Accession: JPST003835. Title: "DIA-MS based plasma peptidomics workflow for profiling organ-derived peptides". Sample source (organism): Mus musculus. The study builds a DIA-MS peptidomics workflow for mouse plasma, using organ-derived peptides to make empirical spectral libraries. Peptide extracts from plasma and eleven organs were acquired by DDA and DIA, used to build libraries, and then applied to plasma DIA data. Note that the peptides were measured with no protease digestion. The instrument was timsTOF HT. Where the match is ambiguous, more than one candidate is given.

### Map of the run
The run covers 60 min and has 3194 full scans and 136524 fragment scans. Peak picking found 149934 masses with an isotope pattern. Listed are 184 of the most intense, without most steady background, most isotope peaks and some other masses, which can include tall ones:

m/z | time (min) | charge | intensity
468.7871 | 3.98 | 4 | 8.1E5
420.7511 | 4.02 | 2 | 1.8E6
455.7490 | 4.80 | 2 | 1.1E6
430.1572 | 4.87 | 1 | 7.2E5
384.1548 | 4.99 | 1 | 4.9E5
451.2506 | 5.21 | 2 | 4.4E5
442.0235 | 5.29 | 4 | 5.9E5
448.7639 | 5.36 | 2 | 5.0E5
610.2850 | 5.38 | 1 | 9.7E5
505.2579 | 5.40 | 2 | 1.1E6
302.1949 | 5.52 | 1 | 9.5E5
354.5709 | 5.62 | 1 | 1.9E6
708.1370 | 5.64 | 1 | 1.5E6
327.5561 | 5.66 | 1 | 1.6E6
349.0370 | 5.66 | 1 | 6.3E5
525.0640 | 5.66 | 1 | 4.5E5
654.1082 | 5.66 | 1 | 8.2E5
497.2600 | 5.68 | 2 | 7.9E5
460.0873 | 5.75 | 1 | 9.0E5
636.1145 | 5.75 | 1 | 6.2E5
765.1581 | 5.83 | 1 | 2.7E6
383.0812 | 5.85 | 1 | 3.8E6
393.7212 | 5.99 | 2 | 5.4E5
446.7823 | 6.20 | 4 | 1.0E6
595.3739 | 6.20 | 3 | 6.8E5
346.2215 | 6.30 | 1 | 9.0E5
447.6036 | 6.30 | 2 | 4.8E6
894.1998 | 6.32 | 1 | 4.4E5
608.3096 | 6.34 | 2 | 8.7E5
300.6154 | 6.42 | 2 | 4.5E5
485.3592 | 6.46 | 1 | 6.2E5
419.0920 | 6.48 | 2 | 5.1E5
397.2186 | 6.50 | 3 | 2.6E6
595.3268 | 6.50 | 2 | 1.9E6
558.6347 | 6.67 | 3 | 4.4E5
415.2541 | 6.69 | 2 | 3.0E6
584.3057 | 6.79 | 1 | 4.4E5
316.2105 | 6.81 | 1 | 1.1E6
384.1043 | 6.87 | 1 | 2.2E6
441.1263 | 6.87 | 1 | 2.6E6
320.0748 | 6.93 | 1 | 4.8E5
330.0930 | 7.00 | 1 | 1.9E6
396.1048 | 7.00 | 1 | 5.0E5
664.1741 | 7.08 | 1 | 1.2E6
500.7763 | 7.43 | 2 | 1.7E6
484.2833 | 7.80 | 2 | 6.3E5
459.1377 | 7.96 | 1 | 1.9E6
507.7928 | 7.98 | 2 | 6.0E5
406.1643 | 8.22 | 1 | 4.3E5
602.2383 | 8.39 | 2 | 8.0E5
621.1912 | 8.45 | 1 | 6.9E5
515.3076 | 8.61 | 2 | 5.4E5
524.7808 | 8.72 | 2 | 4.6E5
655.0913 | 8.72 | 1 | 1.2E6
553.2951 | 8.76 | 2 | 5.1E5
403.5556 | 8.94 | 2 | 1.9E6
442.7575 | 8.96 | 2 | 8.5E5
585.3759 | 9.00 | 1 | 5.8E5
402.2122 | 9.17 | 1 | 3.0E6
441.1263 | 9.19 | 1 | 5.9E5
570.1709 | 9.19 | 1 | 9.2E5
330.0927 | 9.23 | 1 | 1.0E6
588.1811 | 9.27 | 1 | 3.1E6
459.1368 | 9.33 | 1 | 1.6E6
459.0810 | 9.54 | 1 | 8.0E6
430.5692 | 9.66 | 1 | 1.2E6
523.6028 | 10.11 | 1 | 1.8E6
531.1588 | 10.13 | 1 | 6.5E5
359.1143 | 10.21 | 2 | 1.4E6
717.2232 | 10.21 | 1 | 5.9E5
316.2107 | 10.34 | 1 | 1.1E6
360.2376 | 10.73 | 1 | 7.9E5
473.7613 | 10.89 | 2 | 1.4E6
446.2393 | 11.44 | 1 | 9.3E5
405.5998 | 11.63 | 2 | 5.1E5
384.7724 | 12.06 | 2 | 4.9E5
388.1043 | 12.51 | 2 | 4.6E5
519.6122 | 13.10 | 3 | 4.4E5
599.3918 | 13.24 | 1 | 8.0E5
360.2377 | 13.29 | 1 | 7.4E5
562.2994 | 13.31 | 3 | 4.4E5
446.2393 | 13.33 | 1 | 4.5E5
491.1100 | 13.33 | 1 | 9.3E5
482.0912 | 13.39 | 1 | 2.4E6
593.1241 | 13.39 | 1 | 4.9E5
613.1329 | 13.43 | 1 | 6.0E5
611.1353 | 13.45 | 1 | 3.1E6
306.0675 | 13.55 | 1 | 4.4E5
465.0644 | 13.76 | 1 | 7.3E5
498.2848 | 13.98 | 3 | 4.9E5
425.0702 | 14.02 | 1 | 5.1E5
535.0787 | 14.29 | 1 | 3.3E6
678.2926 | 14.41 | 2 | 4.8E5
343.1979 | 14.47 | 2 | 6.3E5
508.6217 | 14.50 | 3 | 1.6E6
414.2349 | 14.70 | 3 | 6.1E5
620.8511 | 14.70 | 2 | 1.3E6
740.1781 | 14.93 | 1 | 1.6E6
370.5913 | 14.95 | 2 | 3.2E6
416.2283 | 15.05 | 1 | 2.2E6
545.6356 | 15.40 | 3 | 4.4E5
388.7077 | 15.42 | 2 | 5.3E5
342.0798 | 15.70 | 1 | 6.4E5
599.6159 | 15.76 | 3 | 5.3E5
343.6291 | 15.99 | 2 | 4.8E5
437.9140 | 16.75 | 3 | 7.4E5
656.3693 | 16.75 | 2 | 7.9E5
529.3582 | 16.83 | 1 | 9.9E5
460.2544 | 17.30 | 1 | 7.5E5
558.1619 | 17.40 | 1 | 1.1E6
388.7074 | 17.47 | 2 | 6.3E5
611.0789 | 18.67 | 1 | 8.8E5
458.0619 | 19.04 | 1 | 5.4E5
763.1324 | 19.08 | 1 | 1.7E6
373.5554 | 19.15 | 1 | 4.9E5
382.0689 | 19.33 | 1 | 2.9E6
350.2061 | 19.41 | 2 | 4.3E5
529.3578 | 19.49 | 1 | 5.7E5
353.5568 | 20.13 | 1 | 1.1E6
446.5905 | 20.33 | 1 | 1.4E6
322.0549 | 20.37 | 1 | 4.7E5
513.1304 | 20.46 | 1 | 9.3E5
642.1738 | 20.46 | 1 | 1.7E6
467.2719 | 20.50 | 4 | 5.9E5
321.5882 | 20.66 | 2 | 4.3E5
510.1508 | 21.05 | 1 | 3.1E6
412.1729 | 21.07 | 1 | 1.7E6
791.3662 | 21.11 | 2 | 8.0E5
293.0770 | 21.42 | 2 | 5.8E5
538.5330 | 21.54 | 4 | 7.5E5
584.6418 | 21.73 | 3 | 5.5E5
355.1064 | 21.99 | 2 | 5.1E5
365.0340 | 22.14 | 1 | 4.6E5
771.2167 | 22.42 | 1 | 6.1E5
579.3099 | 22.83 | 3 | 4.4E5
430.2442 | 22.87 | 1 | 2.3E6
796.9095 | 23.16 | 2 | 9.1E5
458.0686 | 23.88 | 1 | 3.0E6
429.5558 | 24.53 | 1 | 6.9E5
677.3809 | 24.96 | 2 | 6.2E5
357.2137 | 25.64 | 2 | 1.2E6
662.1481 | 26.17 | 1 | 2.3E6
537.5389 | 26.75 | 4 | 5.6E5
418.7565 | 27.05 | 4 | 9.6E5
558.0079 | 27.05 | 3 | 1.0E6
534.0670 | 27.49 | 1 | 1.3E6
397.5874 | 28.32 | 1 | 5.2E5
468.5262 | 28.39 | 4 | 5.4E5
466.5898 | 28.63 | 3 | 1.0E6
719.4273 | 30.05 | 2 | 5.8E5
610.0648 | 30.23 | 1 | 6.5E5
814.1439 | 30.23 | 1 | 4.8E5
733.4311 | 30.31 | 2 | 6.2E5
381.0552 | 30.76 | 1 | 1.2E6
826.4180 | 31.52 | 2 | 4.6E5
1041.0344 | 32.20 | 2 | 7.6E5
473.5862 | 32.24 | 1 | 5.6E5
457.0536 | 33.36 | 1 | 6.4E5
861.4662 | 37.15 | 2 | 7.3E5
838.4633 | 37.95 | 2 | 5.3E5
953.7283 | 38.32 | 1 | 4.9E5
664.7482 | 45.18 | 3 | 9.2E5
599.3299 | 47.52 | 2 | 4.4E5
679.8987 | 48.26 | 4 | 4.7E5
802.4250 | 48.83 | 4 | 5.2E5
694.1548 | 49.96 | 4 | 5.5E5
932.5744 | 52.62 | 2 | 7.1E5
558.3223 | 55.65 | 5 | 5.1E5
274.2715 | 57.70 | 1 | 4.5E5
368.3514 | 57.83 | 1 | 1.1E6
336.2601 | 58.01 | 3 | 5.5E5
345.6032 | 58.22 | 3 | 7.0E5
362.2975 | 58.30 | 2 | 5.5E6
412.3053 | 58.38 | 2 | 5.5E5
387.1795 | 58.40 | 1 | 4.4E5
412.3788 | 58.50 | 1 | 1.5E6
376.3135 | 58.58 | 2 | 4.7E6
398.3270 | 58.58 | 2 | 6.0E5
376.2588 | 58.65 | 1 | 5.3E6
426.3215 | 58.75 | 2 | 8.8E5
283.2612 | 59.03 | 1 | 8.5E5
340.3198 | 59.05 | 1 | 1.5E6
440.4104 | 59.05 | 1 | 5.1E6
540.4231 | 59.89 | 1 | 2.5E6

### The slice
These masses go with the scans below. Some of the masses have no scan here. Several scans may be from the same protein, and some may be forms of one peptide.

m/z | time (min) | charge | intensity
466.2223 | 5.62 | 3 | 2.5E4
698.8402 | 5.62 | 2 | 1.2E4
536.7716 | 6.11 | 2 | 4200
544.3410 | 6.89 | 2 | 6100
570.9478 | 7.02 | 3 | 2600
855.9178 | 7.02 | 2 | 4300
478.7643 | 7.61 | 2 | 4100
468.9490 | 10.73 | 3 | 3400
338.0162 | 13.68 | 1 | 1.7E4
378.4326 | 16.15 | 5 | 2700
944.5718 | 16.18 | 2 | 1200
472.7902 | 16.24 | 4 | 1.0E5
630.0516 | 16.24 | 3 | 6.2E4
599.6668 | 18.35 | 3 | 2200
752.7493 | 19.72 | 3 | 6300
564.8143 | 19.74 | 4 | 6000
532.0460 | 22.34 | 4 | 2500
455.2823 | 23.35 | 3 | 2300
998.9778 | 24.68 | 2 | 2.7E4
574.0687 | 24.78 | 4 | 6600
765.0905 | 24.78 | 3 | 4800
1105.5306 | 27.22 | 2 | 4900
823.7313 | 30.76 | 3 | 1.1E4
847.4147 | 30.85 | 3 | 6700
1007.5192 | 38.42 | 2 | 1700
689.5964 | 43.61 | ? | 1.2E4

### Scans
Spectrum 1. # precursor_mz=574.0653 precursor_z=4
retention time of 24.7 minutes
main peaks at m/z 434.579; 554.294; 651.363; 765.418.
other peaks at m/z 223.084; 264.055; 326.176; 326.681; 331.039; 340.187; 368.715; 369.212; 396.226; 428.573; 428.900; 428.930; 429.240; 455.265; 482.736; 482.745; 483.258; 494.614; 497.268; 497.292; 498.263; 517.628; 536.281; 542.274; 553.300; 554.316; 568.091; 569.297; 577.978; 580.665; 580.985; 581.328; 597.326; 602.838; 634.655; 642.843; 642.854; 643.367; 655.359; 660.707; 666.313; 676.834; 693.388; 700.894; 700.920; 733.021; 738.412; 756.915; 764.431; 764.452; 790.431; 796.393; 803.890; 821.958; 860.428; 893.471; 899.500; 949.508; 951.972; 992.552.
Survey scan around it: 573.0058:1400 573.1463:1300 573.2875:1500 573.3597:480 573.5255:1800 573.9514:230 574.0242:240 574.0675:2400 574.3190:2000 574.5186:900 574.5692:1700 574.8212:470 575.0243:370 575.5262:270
Potential peptides:
* APQVTGPIEVPVVRTEERKTS - 90%
Protein: Cysteine-rich protein 2 (Crip2, Q9DCT8)
Annotated peaks:
651.363 → y11 2+
554.294 → b6
434.579 → y11 3+
765.418 → y13 2+
700.894 → y12 2+
893.471 → b9
602.838 → y10 2+
580.665 → y15 3+
553.300 → y9 2+
536.281 → b6-H2O
821.958 → y14 2+
369.212 → int TGPI
764.431 → b8
483.258 → int PQVTG
949.508 → y17 2+
642.854 → y11-NH3 2+
497.268 → b5
396.226 → b4
340.187 → int PIE
992.552 → b10
756.915 → y13-NH3 2+

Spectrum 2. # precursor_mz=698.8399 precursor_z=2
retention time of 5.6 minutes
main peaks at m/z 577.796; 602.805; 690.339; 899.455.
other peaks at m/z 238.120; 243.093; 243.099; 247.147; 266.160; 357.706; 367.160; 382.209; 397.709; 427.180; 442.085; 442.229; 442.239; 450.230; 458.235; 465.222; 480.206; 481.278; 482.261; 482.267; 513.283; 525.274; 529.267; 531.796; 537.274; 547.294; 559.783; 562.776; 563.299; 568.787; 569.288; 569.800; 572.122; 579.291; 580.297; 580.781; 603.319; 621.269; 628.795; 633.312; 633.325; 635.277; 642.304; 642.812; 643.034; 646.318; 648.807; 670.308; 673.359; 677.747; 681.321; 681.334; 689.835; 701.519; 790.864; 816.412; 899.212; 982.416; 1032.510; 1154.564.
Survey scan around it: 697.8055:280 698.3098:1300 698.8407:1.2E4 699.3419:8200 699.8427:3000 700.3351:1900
Potential peptides:
* (ac)-AEPSAPESKHKSS - 99%
Protein: Dolichyl-diphosphooligosaccharide--protein glycosyltransferase subunit STT3B (Stt3b, Q3TDQ1)
Annotated peaks:
577.796 → y11 2+
899.455 → y8
602.805 → b11 2+
690.339 → parent-NH3 2+
442.229 → int PESK
480.206 → b5-H2O
689.835 → parent-H2O 2+
633.312 → y12-H2O 2+
458.235 → y4
646.318 → b12 2+
450.230 → y8 2+
569.288 → y11-NH3 2+
529.267 → y10 2+
1154.564 → y11
579.291 → int PESKH
427.180 → b4
568.787 → y11-H2O 2+
266.160 → int KH
243.099 → b2
673.359 → y6
642.304 → y12 2+

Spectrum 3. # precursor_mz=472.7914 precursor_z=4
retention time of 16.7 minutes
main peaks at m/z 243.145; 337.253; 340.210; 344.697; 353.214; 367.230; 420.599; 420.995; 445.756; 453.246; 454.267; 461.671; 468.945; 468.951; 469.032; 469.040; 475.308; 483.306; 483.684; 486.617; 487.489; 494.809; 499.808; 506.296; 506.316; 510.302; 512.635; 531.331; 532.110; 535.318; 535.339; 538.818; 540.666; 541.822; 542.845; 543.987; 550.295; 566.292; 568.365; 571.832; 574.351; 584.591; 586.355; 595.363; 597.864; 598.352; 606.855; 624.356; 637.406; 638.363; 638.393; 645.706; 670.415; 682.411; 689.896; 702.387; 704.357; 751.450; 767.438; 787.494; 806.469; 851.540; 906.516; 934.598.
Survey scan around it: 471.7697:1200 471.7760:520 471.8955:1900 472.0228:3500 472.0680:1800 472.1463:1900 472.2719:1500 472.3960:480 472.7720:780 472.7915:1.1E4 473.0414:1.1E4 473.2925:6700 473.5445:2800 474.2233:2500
Potential peptides:
* KILEEKKLSRLPPSHL - 99%
Protein: D-amino-acid oxidase (Dao, P18894)
Annotated peaks:
550.295 → y5
574.351 → y10 2+
468.951 → y12 3+
510.302 → y9 2+
906.516 → y8
586.355 → b15 3+
638.393 → y11 2+
540.666 → b14 3+
767.438 → y13 2+
483.306 → b8-NH3 2+
851.540 → b7-H2O
535.339 → b9 2+
453.246 → y4
337.253 → b3-H2O

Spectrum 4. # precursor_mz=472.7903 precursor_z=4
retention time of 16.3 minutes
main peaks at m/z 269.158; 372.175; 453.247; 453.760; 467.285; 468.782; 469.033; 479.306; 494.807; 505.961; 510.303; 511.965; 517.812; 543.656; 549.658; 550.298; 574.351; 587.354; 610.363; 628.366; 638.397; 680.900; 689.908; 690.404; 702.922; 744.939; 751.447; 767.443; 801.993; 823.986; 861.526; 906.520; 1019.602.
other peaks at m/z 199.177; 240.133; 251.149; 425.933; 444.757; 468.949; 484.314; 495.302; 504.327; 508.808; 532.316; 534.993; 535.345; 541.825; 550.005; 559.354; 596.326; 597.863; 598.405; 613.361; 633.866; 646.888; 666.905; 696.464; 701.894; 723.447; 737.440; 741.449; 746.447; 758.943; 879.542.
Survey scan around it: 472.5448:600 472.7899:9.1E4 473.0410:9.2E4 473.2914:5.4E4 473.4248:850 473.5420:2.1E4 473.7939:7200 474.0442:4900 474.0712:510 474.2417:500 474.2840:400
Same precursor as scan 3 and at about the same time. Recurring here: scan 3's y4, y5, y8, y9 2+, y10 2+, y11 2+, y12 3+ and y13 2+.
Potential peptides:
* KILEEKKLSRLPPSHL - 99%
Protein: D-amino-acid oxidase (Dao, P18894)
Annotated peaks:
549.658 → y14 3+
550.298 → y5
510.303 → y9 2+
574.351 → y10 2+
269.158 → y2
453.247 → y4
587.354 → y15 3+
767.443 → y13 2+
453.760 → y8 2+
1019.602 → y9
638.397 → y11 2+
511.965 → y13 3+
702.922 → y12 2+
906.520 → y8
823.986 → y14 2+
479.306 → b12 3+
372.175 → int LEE
467.285 → b4-NH3
801.993 → b14-NH3 2+
425.933 → y11 3+
741.449 → b6
484.314 → b4
723.447 → b6-H2O
596.326 → b5-NH3
468.949 → y12 3+
444.757 → y8-H2O 2+
251.149 → y2-H2O
613.361 → b5

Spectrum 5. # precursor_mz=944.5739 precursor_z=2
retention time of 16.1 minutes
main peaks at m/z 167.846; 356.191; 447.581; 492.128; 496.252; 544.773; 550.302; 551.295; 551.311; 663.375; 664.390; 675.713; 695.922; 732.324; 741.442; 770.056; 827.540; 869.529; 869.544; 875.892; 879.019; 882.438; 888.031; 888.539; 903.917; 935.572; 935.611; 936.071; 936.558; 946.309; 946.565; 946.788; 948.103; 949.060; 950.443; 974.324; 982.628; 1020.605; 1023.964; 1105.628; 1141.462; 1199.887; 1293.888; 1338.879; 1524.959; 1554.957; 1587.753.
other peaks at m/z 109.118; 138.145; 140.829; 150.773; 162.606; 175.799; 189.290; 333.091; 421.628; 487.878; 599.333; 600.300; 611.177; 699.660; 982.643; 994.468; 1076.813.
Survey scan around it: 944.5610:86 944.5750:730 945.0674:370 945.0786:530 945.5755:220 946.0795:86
Potential peptides:
* KILEEKKLSRLPPSHL - 90%
Protein: D-amino-acid oxidase (Dao, P18894)
Annotated peaks:
936.071 → parent-NH3 2+
356.191 → y3
879.019 → b15 2+
741.442 → b6
869.544 → b7
663.375 → y6
982.628 → b8
550.302 → y5
935.572 → parent-H2O 2+

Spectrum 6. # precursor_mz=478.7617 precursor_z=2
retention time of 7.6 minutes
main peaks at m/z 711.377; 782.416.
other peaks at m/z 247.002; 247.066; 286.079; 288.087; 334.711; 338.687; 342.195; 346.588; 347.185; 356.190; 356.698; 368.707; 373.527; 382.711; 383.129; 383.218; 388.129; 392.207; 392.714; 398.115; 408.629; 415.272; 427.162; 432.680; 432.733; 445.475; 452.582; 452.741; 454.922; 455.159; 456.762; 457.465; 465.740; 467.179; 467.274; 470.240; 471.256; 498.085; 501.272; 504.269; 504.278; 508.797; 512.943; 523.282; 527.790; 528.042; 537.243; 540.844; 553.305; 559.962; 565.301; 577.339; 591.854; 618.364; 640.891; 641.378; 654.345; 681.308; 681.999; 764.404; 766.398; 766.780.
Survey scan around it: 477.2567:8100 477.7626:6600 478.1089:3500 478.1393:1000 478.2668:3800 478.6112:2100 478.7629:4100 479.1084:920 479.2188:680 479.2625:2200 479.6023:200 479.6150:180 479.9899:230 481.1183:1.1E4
Potential peptides:
* GPKGVNTGAVG - 45%
Protein: Cysteine-rich protein 2 (Crip2, Q9DCT8), if the peptide is right
Annotated peaks:
782.416 → b9
711.377 → b8
347.185 → b8-H2O 2+
764.404 → b9-H2O
553.305 → b6
356.190 → b8 2+
392.714 → y9-H2O 2+
432.733 → b10-NH3 2+
382.711 → b9-H2O 2+
470.240 → parent-NH3 2+
654.345 → b7

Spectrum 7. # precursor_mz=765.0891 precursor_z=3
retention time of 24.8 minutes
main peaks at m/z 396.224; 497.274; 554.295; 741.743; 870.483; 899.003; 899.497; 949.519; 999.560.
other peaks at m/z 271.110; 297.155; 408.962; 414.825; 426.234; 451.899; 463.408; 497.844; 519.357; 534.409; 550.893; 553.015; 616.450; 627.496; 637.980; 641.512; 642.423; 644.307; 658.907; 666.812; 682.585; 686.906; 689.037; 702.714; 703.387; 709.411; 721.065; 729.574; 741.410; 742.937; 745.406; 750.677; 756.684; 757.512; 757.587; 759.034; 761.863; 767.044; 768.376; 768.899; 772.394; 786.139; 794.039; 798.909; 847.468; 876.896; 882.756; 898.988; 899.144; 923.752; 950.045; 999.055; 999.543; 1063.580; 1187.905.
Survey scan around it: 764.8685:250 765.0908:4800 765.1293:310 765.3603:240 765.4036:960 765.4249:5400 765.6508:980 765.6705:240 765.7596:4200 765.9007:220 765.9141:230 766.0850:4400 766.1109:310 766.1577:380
Same neutral mass as scan 1, at another charge and at about the same time. Recurring here: that scan's b4, b5, b6 and y17 2+.
Potential peptides:
* APQVTGPIEVPVVRTEERKTS - 60%
Protein: Cysteine-rich protein 2 (Crip2, Q9DCT8), if the peptide is right
Annotated peaks:
949.519 → y17 2+
396.224 → b4
870.483 → y15 2+
497.274 → b5
999.560 → y18 2+ iso1
554.295 → b6
899.003 → y16 2+
426.234 → int PQVT
999.055 → y18 2+
297.155 → b3
741.410 → y20 3+

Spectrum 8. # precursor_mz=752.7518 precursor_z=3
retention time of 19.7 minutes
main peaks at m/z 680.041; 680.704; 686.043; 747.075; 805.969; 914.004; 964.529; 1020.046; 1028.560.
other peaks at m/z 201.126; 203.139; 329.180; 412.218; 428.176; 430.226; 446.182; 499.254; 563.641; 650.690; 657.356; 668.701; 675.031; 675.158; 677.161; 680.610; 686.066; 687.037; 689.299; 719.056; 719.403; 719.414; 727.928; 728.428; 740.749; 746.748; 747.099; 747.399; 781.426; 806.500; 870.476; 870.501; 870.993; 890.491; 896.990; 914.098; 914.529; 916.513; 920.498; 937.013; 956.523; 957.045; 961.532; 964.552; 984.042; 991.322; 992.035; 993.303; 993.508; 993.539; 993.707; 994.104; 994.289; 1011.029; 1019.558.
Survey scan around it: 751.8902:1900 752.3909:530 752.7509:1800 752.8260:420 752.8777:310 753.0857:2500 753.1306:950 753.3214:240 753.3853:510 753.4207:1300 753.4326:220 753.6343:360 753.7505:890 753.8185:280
Potential peptides:
* TVQTSEGVRPTAASEARLKALA - 90%
Protein: AFG1-like ATPase (Afg1l, Q3V384)
Annotated peaks:
1028.560 → y20 2+
964.529 → y19 2+
914.004 → y18 2+
686.043 → y20 3+
747.075 → parent-NH3 3+
1020.046 → y20-NH3 2+
805.969 → y16 2+
992.035 → b19 2+
412.218 → b4-H2O
329.180 → b3
719.414 → y14-NH3 2+
746.748 → parent-H2O 3+
1019.558 → y20-H2O 2+
499.254 → b5-H2O
870.501 → y17 2+
203.139 → y2
430.226 → b4
201.126 → b2
727.928 → y14 2+

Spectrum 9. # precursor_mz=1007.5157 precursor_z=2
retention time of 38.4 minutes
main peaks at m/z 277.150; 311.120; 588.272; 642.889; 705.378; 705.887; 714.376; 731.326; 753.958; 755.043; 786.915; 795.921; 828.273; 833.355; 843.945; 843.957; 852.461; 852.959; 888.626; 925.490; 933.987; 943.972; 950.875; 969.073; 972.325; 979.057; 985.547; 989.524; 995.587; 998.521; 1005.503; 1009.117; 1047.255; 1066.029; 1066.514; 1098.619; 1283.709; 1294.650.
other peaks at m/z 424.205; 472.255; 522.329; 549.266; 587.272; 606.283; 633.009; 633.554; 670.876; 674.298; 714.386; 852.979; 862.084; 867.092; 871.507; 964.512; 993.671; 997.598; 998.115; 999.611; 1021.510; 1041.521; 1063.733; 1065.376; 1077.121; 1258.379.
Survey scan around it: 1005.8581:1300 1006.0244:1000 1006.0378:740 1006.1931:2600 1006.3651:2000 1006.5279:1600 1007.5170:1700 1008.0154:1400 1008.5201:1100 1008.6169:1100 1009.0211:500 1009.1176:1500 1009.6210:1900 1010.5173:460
Potential peptides:
* ATLFGPKGVNIGGAGSYIYE - 99%
Protein: Cysteine-rich protein 2 (Crip2, Q9DCT8)
Annotated peaks:
311.120 → y2
786.915 → b17-H2O 2+
795.921 → b17 2+
985.547 → b10
933.987 → b19 2+
705.378 → b16-H2O 2+
925.490 → b19-NH3 2+
998.521 → parent-H2O 2+
843.945 → b18-NH3 2+
1283.709 → b14
731.326 → y6
1098.619 → b11
714.376 → y14 2+
852.461 → b18 2+
714.386 → b16 2+
587.272 → y4
472.255 → b5-H2O
670.876 → b15 2+
424.205 → y3
674.298 → y5
871.507 → b9

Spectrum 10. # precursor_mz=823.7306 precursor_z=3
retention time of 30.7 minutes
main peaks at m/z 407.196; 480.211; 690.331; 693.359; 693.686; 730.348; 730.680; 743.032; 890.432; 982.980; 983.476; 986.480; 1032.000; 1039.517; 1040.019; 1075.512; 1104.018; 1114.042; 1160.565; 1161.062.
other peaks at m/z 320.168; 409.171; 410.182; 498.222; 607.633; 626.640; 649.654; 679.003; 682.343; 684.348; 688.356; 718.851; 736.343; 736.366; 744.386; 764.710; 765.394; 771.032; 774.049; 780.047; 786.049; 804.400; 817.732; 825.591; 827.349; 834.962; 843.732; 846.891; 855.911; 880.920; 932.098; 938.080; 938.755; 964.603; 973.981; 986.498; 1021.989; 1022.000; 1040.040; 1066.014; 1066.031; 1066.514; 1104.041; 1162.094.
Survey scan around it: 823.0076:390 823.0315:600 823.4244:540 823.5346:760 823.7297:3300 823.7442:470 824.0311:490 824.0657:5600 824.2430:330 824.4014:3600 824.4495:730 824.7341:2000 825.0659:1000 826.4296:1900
Potential peptides:
* (ac)-AEPSAPESKHKSSLNSSPWSGLM - 90%
Protein: Dolichyl-diphosphooligosaccharide--protein glycosyltransferase subunit STT3B (Stt3b, Q3TDQ1)
Annotated peaks:
1104.018 → b21 2+
743.032 → y21 3+
1114.042 → y21 2+
1161.062 → b22 2+ iso1
407.196 → y4
1032.000 → b19 2+
890.432 → b17 2+
986.480 → y18 2+
1160.565 → b22 2+
1075.512 → b20 2+
480.211 → b5-H2O
690.331 → y6
1066.514 → b20-H2O 2+
817.732 → parent-H2O 3+
409.171 → b4-H2O
320.168 → y3
1022.000 → y19 2+
498.222 → b5
786.049 → y22 3+

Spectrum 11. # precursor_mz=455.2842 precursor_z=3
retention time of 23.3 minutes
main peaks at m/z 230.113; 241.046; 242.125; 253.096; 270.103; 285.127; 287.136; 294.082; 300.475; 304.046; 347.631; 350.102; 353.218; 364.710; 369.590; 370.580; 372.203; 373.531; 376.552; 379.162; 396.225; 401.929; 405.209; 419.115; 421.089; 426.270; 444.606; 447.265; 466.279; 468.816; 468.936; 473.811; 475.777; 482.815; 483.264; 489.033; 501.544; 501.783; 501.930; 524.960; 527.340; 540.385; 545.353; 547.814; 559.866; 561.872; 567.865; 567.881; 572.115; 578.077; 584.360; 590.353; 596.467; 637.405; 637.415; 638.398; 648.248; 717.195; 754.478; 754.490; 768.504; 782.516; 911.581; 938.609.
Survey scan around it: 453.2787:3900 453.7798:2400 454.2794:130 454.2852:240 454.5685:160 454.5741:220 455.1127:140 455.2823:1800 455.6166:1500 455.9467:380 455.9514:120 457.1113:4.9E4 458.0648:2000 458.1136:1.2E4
Potential peptides:
* PVGVEKKLLLGPN - 99%
Protein: Cytoplasmic dynein 1 light intermediate chain 2 (Dync1li2, Q6PDL0)
Annotated peaks:
482.815 → b9 2+
754.478 → y7
567.865 → b11 2+
230.113 → y2
426.270 → b8 2+
353.218 → b4
584.360 → y11 2+
287.136 → y3
473.811 → b9-H2O 2+

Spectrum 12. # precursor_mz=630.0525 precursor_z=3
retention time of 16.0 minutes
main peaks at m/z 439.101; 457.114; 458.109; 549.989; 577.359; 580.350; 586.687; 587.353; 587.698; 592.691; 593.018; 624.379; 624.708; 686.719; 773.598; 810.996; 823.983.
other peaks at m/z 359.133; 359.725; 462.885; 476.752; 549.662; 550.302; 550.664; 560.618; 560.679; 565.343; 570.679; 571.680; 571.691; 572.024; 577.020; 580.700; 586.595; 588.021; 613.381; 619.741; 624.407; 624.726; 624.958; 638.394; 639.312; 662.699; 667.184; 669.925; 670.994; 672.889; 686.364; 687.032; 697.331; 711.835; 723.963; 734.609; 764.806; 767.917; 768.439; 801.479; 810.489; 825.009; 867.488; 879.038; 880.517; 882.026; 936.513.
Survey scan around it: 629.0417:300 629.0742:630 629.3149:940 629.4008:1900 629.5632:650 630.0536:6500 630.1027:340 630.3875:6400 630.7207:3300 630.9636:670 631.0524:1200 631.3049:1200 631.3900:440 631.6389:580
The same neutral mass as scan 4, in a different charge state and at about the same time. Recurring here: scan 4's y5, y11 2+, y14 2+ and y15 3+.
Potential peptides:
* KILEEKKLSRLPPSHL - 90%
Protein: D-amino-acid oxidase (Dao, P18894)
Annotated peaks:
823.983 → y14 2+
624.708 → parent-NH3 3+ iso1
624.379 → parent-NH3 3+
587.353 → y15 3+
810.996 → b14 2+ iso1
638.394 → y11 2+
880.517 → y15 2+
550.302 → y5
810.489 → b14 2+
613.381 → b10 2+
879.038 → b15 2+
669.925 → b11 2+
801.479 → y7-H2O
565.343 → y10-H2O 2+

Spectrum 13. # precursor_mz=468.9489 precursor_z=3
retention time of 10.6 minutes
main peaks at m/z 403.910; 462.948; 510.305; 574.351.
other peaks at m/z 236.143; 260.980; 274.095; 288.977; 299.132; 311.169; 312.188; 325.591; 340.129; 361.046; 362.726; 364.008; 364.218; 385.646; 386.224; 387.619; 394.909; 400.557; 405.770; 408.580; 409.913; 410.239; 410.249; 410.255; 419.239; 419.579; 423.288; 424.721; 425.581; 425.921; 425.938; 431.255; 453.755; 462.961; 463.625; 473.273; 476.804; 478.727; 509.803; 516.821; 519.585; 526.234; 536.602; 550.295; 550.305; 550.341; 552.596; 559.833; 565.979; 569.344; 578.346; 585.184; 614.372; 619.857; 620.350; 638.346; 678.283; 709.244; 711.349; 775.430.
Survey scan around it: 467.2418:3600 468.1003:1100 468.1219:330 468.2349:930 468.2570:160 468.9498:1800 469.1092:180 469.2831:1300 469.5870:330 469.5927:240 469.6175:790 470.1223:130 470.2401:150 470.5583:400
Relative to scan 4, this peptide measures about 483.31 Da lighter. The peaks in common include scan 4's y5, y8 2+, y9 2+, y10 2+ and y11 3+.
Potential peptides:
* EKKLSRLPPSHL - 99%
Protein: D-amino-acid oxidase (Dao, P18894)
Annotated peaks:
462.948 → parent-H2O 3+
574.351 → y10 2+
510.305 → y9 2+
550.295 → y5
476.804 → b8 2+
410.249 → y7 2+
425.938 → y11 3+
559.833 → b10-H2O 2+
516.821 → b9-NH3 2+
453.755 → y8 2+
362.726 → b6-H2O 2+

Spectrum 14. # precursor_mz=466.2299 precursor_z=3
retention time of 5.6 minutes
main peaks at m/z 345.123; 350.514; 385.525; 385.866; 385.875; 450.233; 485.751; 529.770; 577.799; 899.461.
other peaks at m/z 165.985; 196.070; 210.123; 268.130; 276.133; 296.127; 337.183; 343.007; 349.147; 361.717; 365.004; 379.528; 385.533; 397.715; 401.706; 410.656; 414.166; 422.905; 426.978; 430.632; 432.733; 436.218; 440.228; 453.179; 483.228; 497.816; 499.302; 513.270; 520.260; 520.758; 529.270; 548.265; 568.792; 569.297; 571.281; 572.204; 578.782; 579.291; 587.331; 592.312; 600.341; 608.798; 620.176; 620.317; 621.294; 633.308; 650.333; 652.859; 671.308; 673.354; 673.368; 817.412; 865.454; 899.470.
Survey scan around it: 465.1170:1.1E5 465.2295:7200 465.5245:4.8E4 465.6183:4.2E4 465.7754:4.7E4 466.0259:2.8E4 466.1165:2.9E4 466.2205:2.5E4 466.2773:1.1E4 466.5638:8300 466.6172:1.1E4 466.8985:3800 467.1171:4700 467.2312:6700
The same neutral mass as scan 2, at another charge and at about the same time. Shared peaks include scan 2's y6, y8, y8 2+, y10 2+ and y11 2+.
Potential peptides:
* (ac)-AEPSAPESKHKSS - 99%
Protein: Dolichyl-diphosphooligosaccharide--protein glycosyltransferase subunit STT3B (Stt3b, Q3TDQ1)
Annotated peaks:
450.233 → y8 2+
577.799 → y11 2+
899.461 → y8
485.751 → y9 2+
673.368 → y6
385.533 → y11 3+
569.297 → y5-NH3
401.706 → y7 2+
520.758 → y10-NH3 2+
520.260 → y10-H2O 2+
633.308 → y12-H2O 2+
440.228 → y4-H2O
337.183 → y6 2+
529.270 → y10 2+
568.792 → y11-H2O 2+
579.291 → int PESKH

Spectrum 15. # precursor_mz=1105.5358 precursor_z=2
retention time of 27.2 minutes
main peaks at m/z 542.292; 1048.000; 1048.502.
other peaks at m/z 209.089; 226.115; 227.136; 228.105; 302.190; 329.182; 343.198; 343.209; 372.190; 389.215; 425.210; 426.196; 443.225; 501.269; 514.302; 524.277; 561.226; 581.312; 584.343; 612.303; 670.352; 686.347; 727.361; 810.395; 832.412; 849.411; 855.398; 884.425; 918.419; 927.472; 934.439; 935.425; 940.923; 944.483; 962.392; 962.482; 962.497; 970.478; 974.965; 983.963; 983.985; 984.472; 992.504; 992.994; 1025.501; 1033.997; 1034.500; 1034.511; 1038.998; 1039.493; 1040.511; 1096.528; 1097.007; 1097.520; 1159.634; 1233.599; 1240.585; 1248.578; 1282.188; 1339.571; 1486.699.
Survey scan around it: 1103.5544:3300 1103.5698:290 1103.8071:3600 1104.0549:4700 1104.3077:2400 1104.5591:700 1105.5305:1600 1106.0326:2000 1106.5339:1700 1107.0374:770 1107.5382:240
Potential peptides:
* VNTGAVGSYIYDKDPEGTVQP - 99%
Protein: Cysteine-rich protein 2 (Crip2, Q9DCT8)
Annotated peaks:
1048.502 → b20 2+ iso1
1048.000 → b20 2+
542.292 → b6
727.361 → y7
1039.493 → b20-NH3 2+
984.472 → b19 2+ iso1
962.497 → b10
983.963 → b19 2+
1038.998 → b20-H2O 2+
1096.528 → parent-H2O 2+
970.478 → y9
1097.007 → parent-NH3 2+
974.965 → b19-H2O 2+
329.182 → int TVQ
524.277 → b6-H2O
686.347 → b8
443.225 → b5
1240.585 → b12
425.210 → b5-H2O
501.269 → y5
934.439 → b18 2+
581.312 → b7-H2O
849.411 → b9
343.198 → y3
514.302 → a6
884.425 → y16 2+
612.303 → y6-H2O
855.398 → b16 2+
426.196 → b5-NH3
1248.578 → y11
372.190 → b4
944.483 → b10-H2O

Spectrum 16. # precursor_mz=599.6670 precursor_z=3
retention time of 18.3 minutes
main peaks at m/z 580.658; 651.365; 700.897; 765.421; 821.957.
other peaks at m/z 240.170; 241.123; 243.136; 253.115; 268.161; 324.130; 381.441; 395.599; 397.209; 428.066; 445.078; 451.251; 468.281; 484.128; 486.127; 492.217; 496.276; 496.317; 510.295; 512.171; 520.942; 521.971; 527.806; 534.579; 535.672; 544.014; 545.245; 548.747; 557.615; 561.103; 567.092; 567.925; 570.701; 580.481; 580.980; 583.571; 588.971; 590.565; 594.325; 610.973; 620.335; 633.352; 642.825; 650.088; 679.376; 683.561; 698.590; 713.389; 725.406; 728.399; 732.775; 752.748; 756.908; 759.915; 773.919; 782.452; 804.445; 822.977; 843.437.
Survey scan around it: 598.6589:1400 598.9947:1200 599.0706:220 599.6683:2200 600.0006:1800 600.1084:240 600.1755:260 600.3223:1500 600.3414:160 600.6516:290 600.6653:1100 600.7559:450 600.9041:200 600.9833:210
Compared with scan 1, this peptide measures about 496.25 Da lighter. Shared peaks include scan 1's y11 2+, y12 2+, y13 2+, y14 2+ and y15 3+. Moved by the same mass: scan 1's b9 to 397.209 (b4 here).
Potential peptides:
* GPIEVPVVRTEERKTS - 90%
Protein: Cysteine-rich protein 2 (Crip2, Q9DCT8)
Annotated peaks:
765.421 → y13 2+
651.365 → y11 2+
700.897 → y12 2+
821.957 → y14 2+
580.658 → y15 3+
496.276 → b5
468.281 → a5
397.209 → b4
268.161 → b3
756.908 → y13-NH3 2+
240.170 → a3
594.325 → y10-NH3 2+
620.335 → y5
243.136 → int IE

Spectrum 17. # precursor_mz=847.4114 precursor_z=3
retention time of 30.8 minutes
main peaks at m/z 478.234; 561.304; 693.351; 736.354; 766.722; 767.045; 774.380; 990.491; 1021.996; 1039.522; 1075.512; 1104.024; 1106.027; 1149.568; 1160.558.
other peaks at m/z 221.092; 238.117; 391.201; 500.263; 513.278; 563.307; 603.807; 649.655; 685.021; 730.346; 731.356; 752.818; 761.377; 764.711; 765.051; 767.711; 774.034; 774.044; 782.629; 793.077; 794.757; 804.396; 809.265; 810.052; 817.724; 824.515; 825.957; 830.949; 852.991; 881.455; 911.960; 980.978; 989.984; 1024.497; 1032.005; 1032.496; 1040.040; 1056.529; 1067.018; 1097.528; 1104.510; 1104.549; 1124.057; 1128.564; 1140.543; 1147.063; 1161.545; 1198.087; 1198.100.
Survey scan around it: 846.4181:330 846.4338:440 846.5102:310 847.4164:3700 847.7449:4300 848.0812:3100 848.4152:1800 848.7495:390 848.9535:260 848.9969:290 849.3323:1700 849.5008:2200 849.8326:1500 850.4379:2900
Compared with scan 10, this peptide measures about 71.04 Da heavier. Shared peaks include scan 10's b19 2+, b20 2+, b21 2+ and b22 2+. Moved by the same mass, divided by the ion's charge: scan 10's y3 to 391.201 (y4 here), y4 to 478.234 (y5 here), y6 to 761.377 (y7 here), y18 2+ to 1021.996 (y19 2+ here), y21 2+ to 1149.568 (y22 2+ here).
Potential peptides:
* (ac)-AEPSAPESKHKSSLNSSPWSGLMA - 90%
Protein: Dolichyl-diphosphooligosaccharide--protein glycosyltransferase subunit STT3B (Stt3b, Q3TDQ1)
Annotated peaks:
1160.558 → b22 2+
1104.024 → b21 2+
1149.568 → y22 2+
1021.996 → y19 2+
1075.512 → b20 2+
478.234 → y5
221.092 → y2
391.201 → y4
1140.543 → y22-H2O 2+
761.377 → y7
1032.005 → b19 2+
1067.018 → b20-NH3 2+

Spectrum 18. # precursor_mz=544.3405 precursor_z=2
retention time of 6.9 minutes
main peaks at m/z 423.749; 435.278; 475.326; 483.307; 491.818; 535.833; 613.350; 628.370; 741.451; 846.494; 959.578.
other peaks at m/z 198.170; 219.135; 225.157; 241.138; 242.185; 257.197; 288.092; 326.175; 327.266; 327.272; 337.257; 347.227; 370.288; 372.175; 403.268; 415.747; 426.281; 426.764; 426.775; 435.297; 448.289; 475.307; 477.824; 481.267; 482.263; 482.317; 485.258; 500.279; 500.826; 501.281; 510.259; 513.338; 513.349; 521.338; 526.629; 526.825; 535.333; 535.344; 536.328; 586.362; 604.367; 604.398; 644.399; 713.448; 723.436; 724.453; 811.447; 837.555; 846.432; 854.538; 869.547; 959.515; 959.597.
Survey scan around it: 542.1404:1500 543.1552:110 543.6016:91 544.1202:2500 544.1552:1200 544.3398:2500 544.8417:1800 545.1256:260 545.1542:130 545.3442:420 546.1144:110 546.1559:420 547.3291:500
Compared with scan 4, the neutral mass is about 800.47 Da lighter. Shared peaks include scan 4's b5 and b6. Moved by the same mass, divided by the ion's charge: that scan's y9 to 219.135 (y2 here), y14 2+ to 423.749 (y7 2+ here).
Potential peptides:
* KILEEKKLS - 99%
Protein: D-amino-acid oxidase (Dao, P18894)
Annotated peaks:
741.451 → b6
491.818 → b8 2+
846.494 → y7
483.307 → b8-NH3 2+
535.833 → parent-NH3 2+
475.326 → y4
613.350 → b5
959.578 → y8
435.278 → b7 2+
423.749 → y7 2+
372.175 → int LEE
604.367 → y5
219.135 → y2
347.227 → y3
535.333 → parent-H2O 2+
337.257 → b3-H2O
327.272 → a3
869.547 → b7
426.764 → b7-NH3 2+
242.185 → b2
723.436 → b6-H2O
257.197 → int KK
485.258 → int ILEE
586.362 → y5-H2O
225.157 → b2-NH3

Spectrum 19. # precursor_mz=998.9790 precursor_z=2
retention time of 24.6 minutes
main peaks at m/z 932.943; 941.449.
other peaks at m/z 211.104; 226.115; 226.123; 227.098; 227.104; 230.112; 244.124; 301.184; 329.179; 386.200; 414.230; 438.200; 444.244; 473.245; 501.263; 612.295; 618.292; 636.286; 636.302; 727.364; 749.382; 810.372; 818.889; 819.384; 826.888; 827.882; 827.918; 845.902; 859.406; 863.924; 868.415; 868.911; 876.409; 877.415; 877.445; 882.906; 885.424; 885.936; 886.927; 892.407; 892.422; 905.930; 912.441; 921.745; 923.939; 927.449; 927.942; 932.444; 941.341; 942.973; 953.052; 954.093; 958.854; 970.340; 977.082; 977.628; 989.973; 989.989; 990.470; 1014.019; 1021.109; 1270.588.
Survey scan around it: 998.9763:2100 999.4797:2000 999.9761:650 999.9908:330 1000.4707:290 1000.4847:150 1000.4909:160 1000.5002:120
Relative to scan 15, this peptide measures about 213.11 Da lighter. Shared peaks include that scan's y5 and y7. Moved by the same mass, divided by the ion's charge: that scan's b5 to 230.112 (b3 here), b6 to 329.179 (b4 here), b9 to 636.302 (b7 here), b10 to 749.382 (b8 here), b18 2+ to 827.882 (b16 2+ here).
Potential peptides:
* TGAVGSYIYDKDPEGTVQP - 99%
Protein: Cysteine-rich protein 2 (Crip2, Q9DCT8)
Annotated peaks:
941.449 → b18 2+
932.943 → b18-NH3 2+
868.911 → b17-NH3 2+
749.382 → b8
868.415 → b17-H2O 2+
877.415 → b17 2+
827.882 → b16 2+
990.470 → parent-NH3 2+
727.364 → y7
329.179 → b4
932.444 → b18-H2O 2+
1270.588 → b12
301.184 → a4
386.200 → b5
636.302 → b7
819.384 → b16-NH3 2+
227.104 → y2-NH3
989.973 → parent-H2O 2+
612.295 → y6-H2O
501.263 → y5
618.292 → b7-H2O
230.112 → b3
244.124 → y2
912.441 → b9
818.889 → b16-H2O 2+
444.244 → y4

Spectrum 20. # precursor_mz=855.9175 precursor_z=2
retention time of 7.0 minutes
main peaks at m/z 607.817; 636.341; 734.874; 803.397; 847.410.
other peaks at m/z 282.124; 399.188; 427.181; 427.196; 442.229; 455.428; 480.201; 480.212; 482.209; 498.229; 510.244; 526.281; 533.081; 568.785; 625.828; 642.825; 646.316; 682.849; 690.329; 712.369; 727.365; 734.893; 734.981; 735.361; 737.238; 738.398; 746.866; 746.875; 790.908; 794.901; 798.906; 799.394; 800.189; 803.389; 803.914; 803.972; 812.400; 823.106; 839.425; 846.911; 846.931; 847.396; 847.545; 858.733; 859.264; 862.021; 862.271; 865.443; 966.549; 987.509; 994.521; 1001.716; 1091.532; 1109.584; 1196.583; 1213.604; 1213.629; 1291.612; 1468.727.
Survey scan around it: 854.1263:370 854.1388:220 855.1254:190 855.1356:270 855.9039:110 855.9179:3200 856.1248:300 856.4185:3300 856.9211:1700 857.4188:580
Compared with scan 14, this peptide measures about 314.15 Da heavier. Shifted by that mass, divided by the ion's charge: scan 14's y6 to 987.509 (y9 here), y8 to 1213.629 (y11 here), y9 2+ to 642.825 (y12 2+ here), y11 2+ to 734.874 (y14 2+ here).
Potential peptides:
* (ac)-AEPSAPESKHKSSLNS - 90%
Protein: Dolichyl-diphosphooligosaccharide--protein glycosyltransferase subunit STT3B (Stt3b, Q3TDQ1)
Annotated peaks:
734.874 → y14 2+
803.397 → b15 2+
847.410 → parent-NH3 2+
442.229 → y8-NH3 2+
846.911 → parent-H2O 2+
642.825 → y12 2+
799.394 → y15 2+
427.181 → b4
646.316 → b12 2+
399.188 → a4
498.229 → b5
480.212 → b5-H2O
987.509 → y9
1291.612 → b12
1213.629 → y11
1468.727 → y14
1196.583 → y11-NH3

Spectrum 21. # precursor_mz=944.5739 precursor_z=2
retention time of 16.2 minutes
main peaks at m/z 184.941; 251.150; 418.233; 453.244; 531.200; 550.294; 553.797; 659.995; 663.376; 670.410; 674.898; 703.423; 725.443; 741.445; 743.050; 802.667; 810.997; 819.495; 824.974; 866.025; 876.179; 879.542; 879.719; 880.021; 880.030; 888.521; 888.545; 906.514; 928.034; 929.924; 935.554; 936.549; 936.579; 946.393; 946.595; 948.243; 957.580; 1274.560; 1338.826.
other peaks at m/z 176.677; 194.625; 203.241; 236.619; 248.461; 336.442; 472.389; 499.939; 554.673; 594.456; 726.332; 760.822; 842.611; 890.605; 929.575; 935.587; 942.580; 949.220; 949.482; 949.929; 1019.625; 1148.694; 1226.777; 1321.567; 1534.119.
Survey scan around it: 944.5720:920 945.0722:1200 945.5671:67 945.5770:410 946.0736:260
The same precursor as scan 5 and at about the same time. The peaks in common include that scan's b6, y5 and y6.
Potential peptides:
* KILEEKKLSRLPPSHL - 90%
Protein: D-amino-acid oxidase (Dao, P18894)
Annotated peaks:
550.294 → y5
663.376 → y6
453.244 → y4
251.150 → y2-H2O
935.554 → parent-H2O 2+
1338.826 → b11
741.445 → b6
906.514 → y8

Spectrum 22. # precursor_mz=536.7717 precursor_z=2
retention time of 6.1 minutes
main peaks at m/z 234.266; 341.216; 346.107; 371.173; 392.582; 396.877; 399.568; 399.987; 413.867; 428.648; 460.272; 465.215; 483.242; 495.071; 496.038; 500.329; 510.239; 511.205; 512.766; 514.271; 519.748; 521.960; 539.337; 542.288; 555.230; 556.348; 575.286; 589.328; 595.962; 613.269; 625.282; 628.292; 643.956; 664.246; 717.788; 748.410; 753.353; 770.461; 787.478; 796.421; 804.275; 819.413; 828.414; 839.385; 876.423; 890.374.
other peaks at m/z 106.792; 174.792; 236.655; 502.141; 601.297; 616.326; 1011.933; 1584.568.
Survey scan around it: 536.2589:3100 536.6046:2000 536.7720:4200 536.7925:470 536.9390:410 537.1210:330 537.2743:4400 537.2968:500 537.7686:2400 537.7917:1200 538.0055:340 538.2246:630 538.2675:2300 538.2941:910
Potential peptides: no confident match

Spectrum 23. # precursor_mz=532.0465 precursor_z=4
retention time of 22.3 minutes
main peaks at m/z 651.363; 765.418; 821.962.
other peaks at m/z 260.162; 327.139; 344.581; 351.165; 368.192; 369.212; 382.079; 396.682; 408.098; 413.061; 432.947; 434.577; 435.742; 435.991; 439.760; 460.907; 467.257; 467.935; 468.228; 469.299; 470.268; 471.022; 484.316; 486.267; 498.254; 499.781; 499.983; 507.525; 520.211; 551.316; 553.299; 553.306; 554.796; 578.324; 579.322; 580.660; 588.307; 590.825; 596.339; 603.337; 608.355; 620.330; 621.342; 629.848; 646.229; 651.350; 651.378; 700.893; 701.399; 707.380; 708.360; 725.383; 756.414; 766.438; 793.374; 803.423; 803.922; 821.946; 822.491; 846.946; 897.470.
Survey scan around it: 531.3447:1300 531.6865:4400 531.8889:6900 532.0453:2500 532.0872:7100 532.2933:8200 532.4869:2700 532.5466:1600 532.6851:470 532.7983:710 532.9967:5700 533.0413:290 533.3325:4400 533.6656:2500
Against scan 1, the neutral mass is about 168.08 Da lighter. Shared peaks include that scan's y9 2+, y11 2+, y11 3+, y12 2+, y13 2+, y14 2+ and y15 3+. Moved by the same mass: that scan's b9 to 725.383 (b7 here).
Potential peptides:
* QVTGPIEVPVVRTEERKTS - 90%
Protein: Cysteine-rich protein 2 (Crip2, Q9DCT8)
Annotated peaks:
651.363 → y11 2+
765.418 → y13 2+
821.962 → y14 2+
580.660 → y15 3+
434.577 → y11 3+
701.399 → y12 2+ iso1
700.893 → y12 2+
707.380 → b7-H2O
596.339 → b6
756.414 → y13-H2O 2+
708.360 → b7-NH3
369.212 → int TGPI
725.383 → b7
368.192 → b4-H2O
620.330 → y5
486.267 → int VRTE
553.299 → y9 2+
578.324 → b6-H2O

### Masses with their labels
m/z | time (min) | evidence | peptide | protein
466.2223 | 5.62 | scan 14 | (ac)-AEPSAPESKHKSS | Stt3b
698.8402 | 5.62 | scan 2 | (ac)-AEPSAPESKHKSS | Stt3b
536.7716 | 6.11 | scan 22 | unassigned | -
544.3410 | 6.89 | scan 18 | KILEEKKLS | Dao
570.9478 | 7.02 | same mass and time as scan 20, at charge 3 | (ac)-AEPSAPESKHKSSLNS | Stt3b
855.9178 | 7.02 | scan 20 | (ac)-AEPSAPESKHKSSLNS | Stt3b
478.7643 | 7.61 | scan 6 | GPKGVNTGAVG (only a guess) | Crip2, if the peptide is right
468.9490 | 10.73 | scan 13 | EKKLSRLPPSHL | Dao
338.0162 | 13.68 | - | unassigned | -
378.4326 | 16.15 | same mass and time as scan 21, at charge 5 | KILEEKKLSRLPPSHL | Dao
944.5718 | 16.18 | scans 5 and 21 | KILEEKKLSRLPPSHL | Dao
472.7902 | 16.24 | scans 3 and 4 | KILEEKKLSRLPPSHL | Dao
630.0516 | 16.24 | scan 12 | KILEEKKLSRLPPSHL | Dao
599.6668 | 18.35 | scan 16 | GPIEVPVVRTEERKTS | Crip2
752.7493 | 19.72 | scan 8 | TVQTSEGVRPTAASEARLKALA | Afg1l
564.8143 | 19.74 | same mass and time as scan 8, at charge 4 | TVQTSEGVRPTAASEARLKALA | Afg1l
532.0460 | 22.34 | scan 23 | QVTGPIEVPVVRTEERKTS | Crip2
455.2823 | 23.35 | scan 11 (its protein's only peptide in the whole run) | PVGVEKKLLLGPN | Dync1li2 (rests on one peptide)
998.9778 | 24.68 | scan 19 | TGAVGSYIYDKDPEGTVQP | Crip2
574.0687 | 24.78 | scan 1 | APQVTGPIEVPVVRTEERKTS | Crip2
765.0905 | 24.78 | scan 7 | APQVTGPIEVPVVRTEERKTS (uncertain) | Crip2, if the peptide is right
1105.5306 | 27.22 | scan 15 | VNTGAVGSYIYDKDPEGTVQP | Crip2
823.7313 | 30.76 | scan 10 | (ac)-AEPSAPESKHKSSLNSSPWSGLM | Stt3b
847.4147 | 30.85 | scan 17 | (ac)-AEPSAPESKHKSSLNSSPWSGLMA | Stt3b
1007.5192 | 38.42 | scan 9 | ATLFGPKGVNIGGAGSYIYE | Crip2
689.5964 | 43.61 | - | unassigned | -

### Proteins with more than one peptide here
- Scans 1, 9, 15, 16, 19 and 23: 6 peptides of Cysteine-rich protein 2 (Crip2, Q9DCT8). These scans cover residues 59-78, 84-104 and 188-208 of its 208 residues. Scans 6 and 7 may belong here too.
- Scans 2, 10, 14, 17 and 20: 4 peptides of Dolichyl-diphosphooligosaccharide--protein glycosyltransferase subunit STT3B (Stt3b, Q3TDQ1). These scans cover residues 2-25 of its 823 residues.
- Scans 3, 4, 5, 12, 13, 18 and 21: 3 peptides of D-amino-acid oxidase (Dao, P18894). These scans cover residues 330-345 of its 345 residues.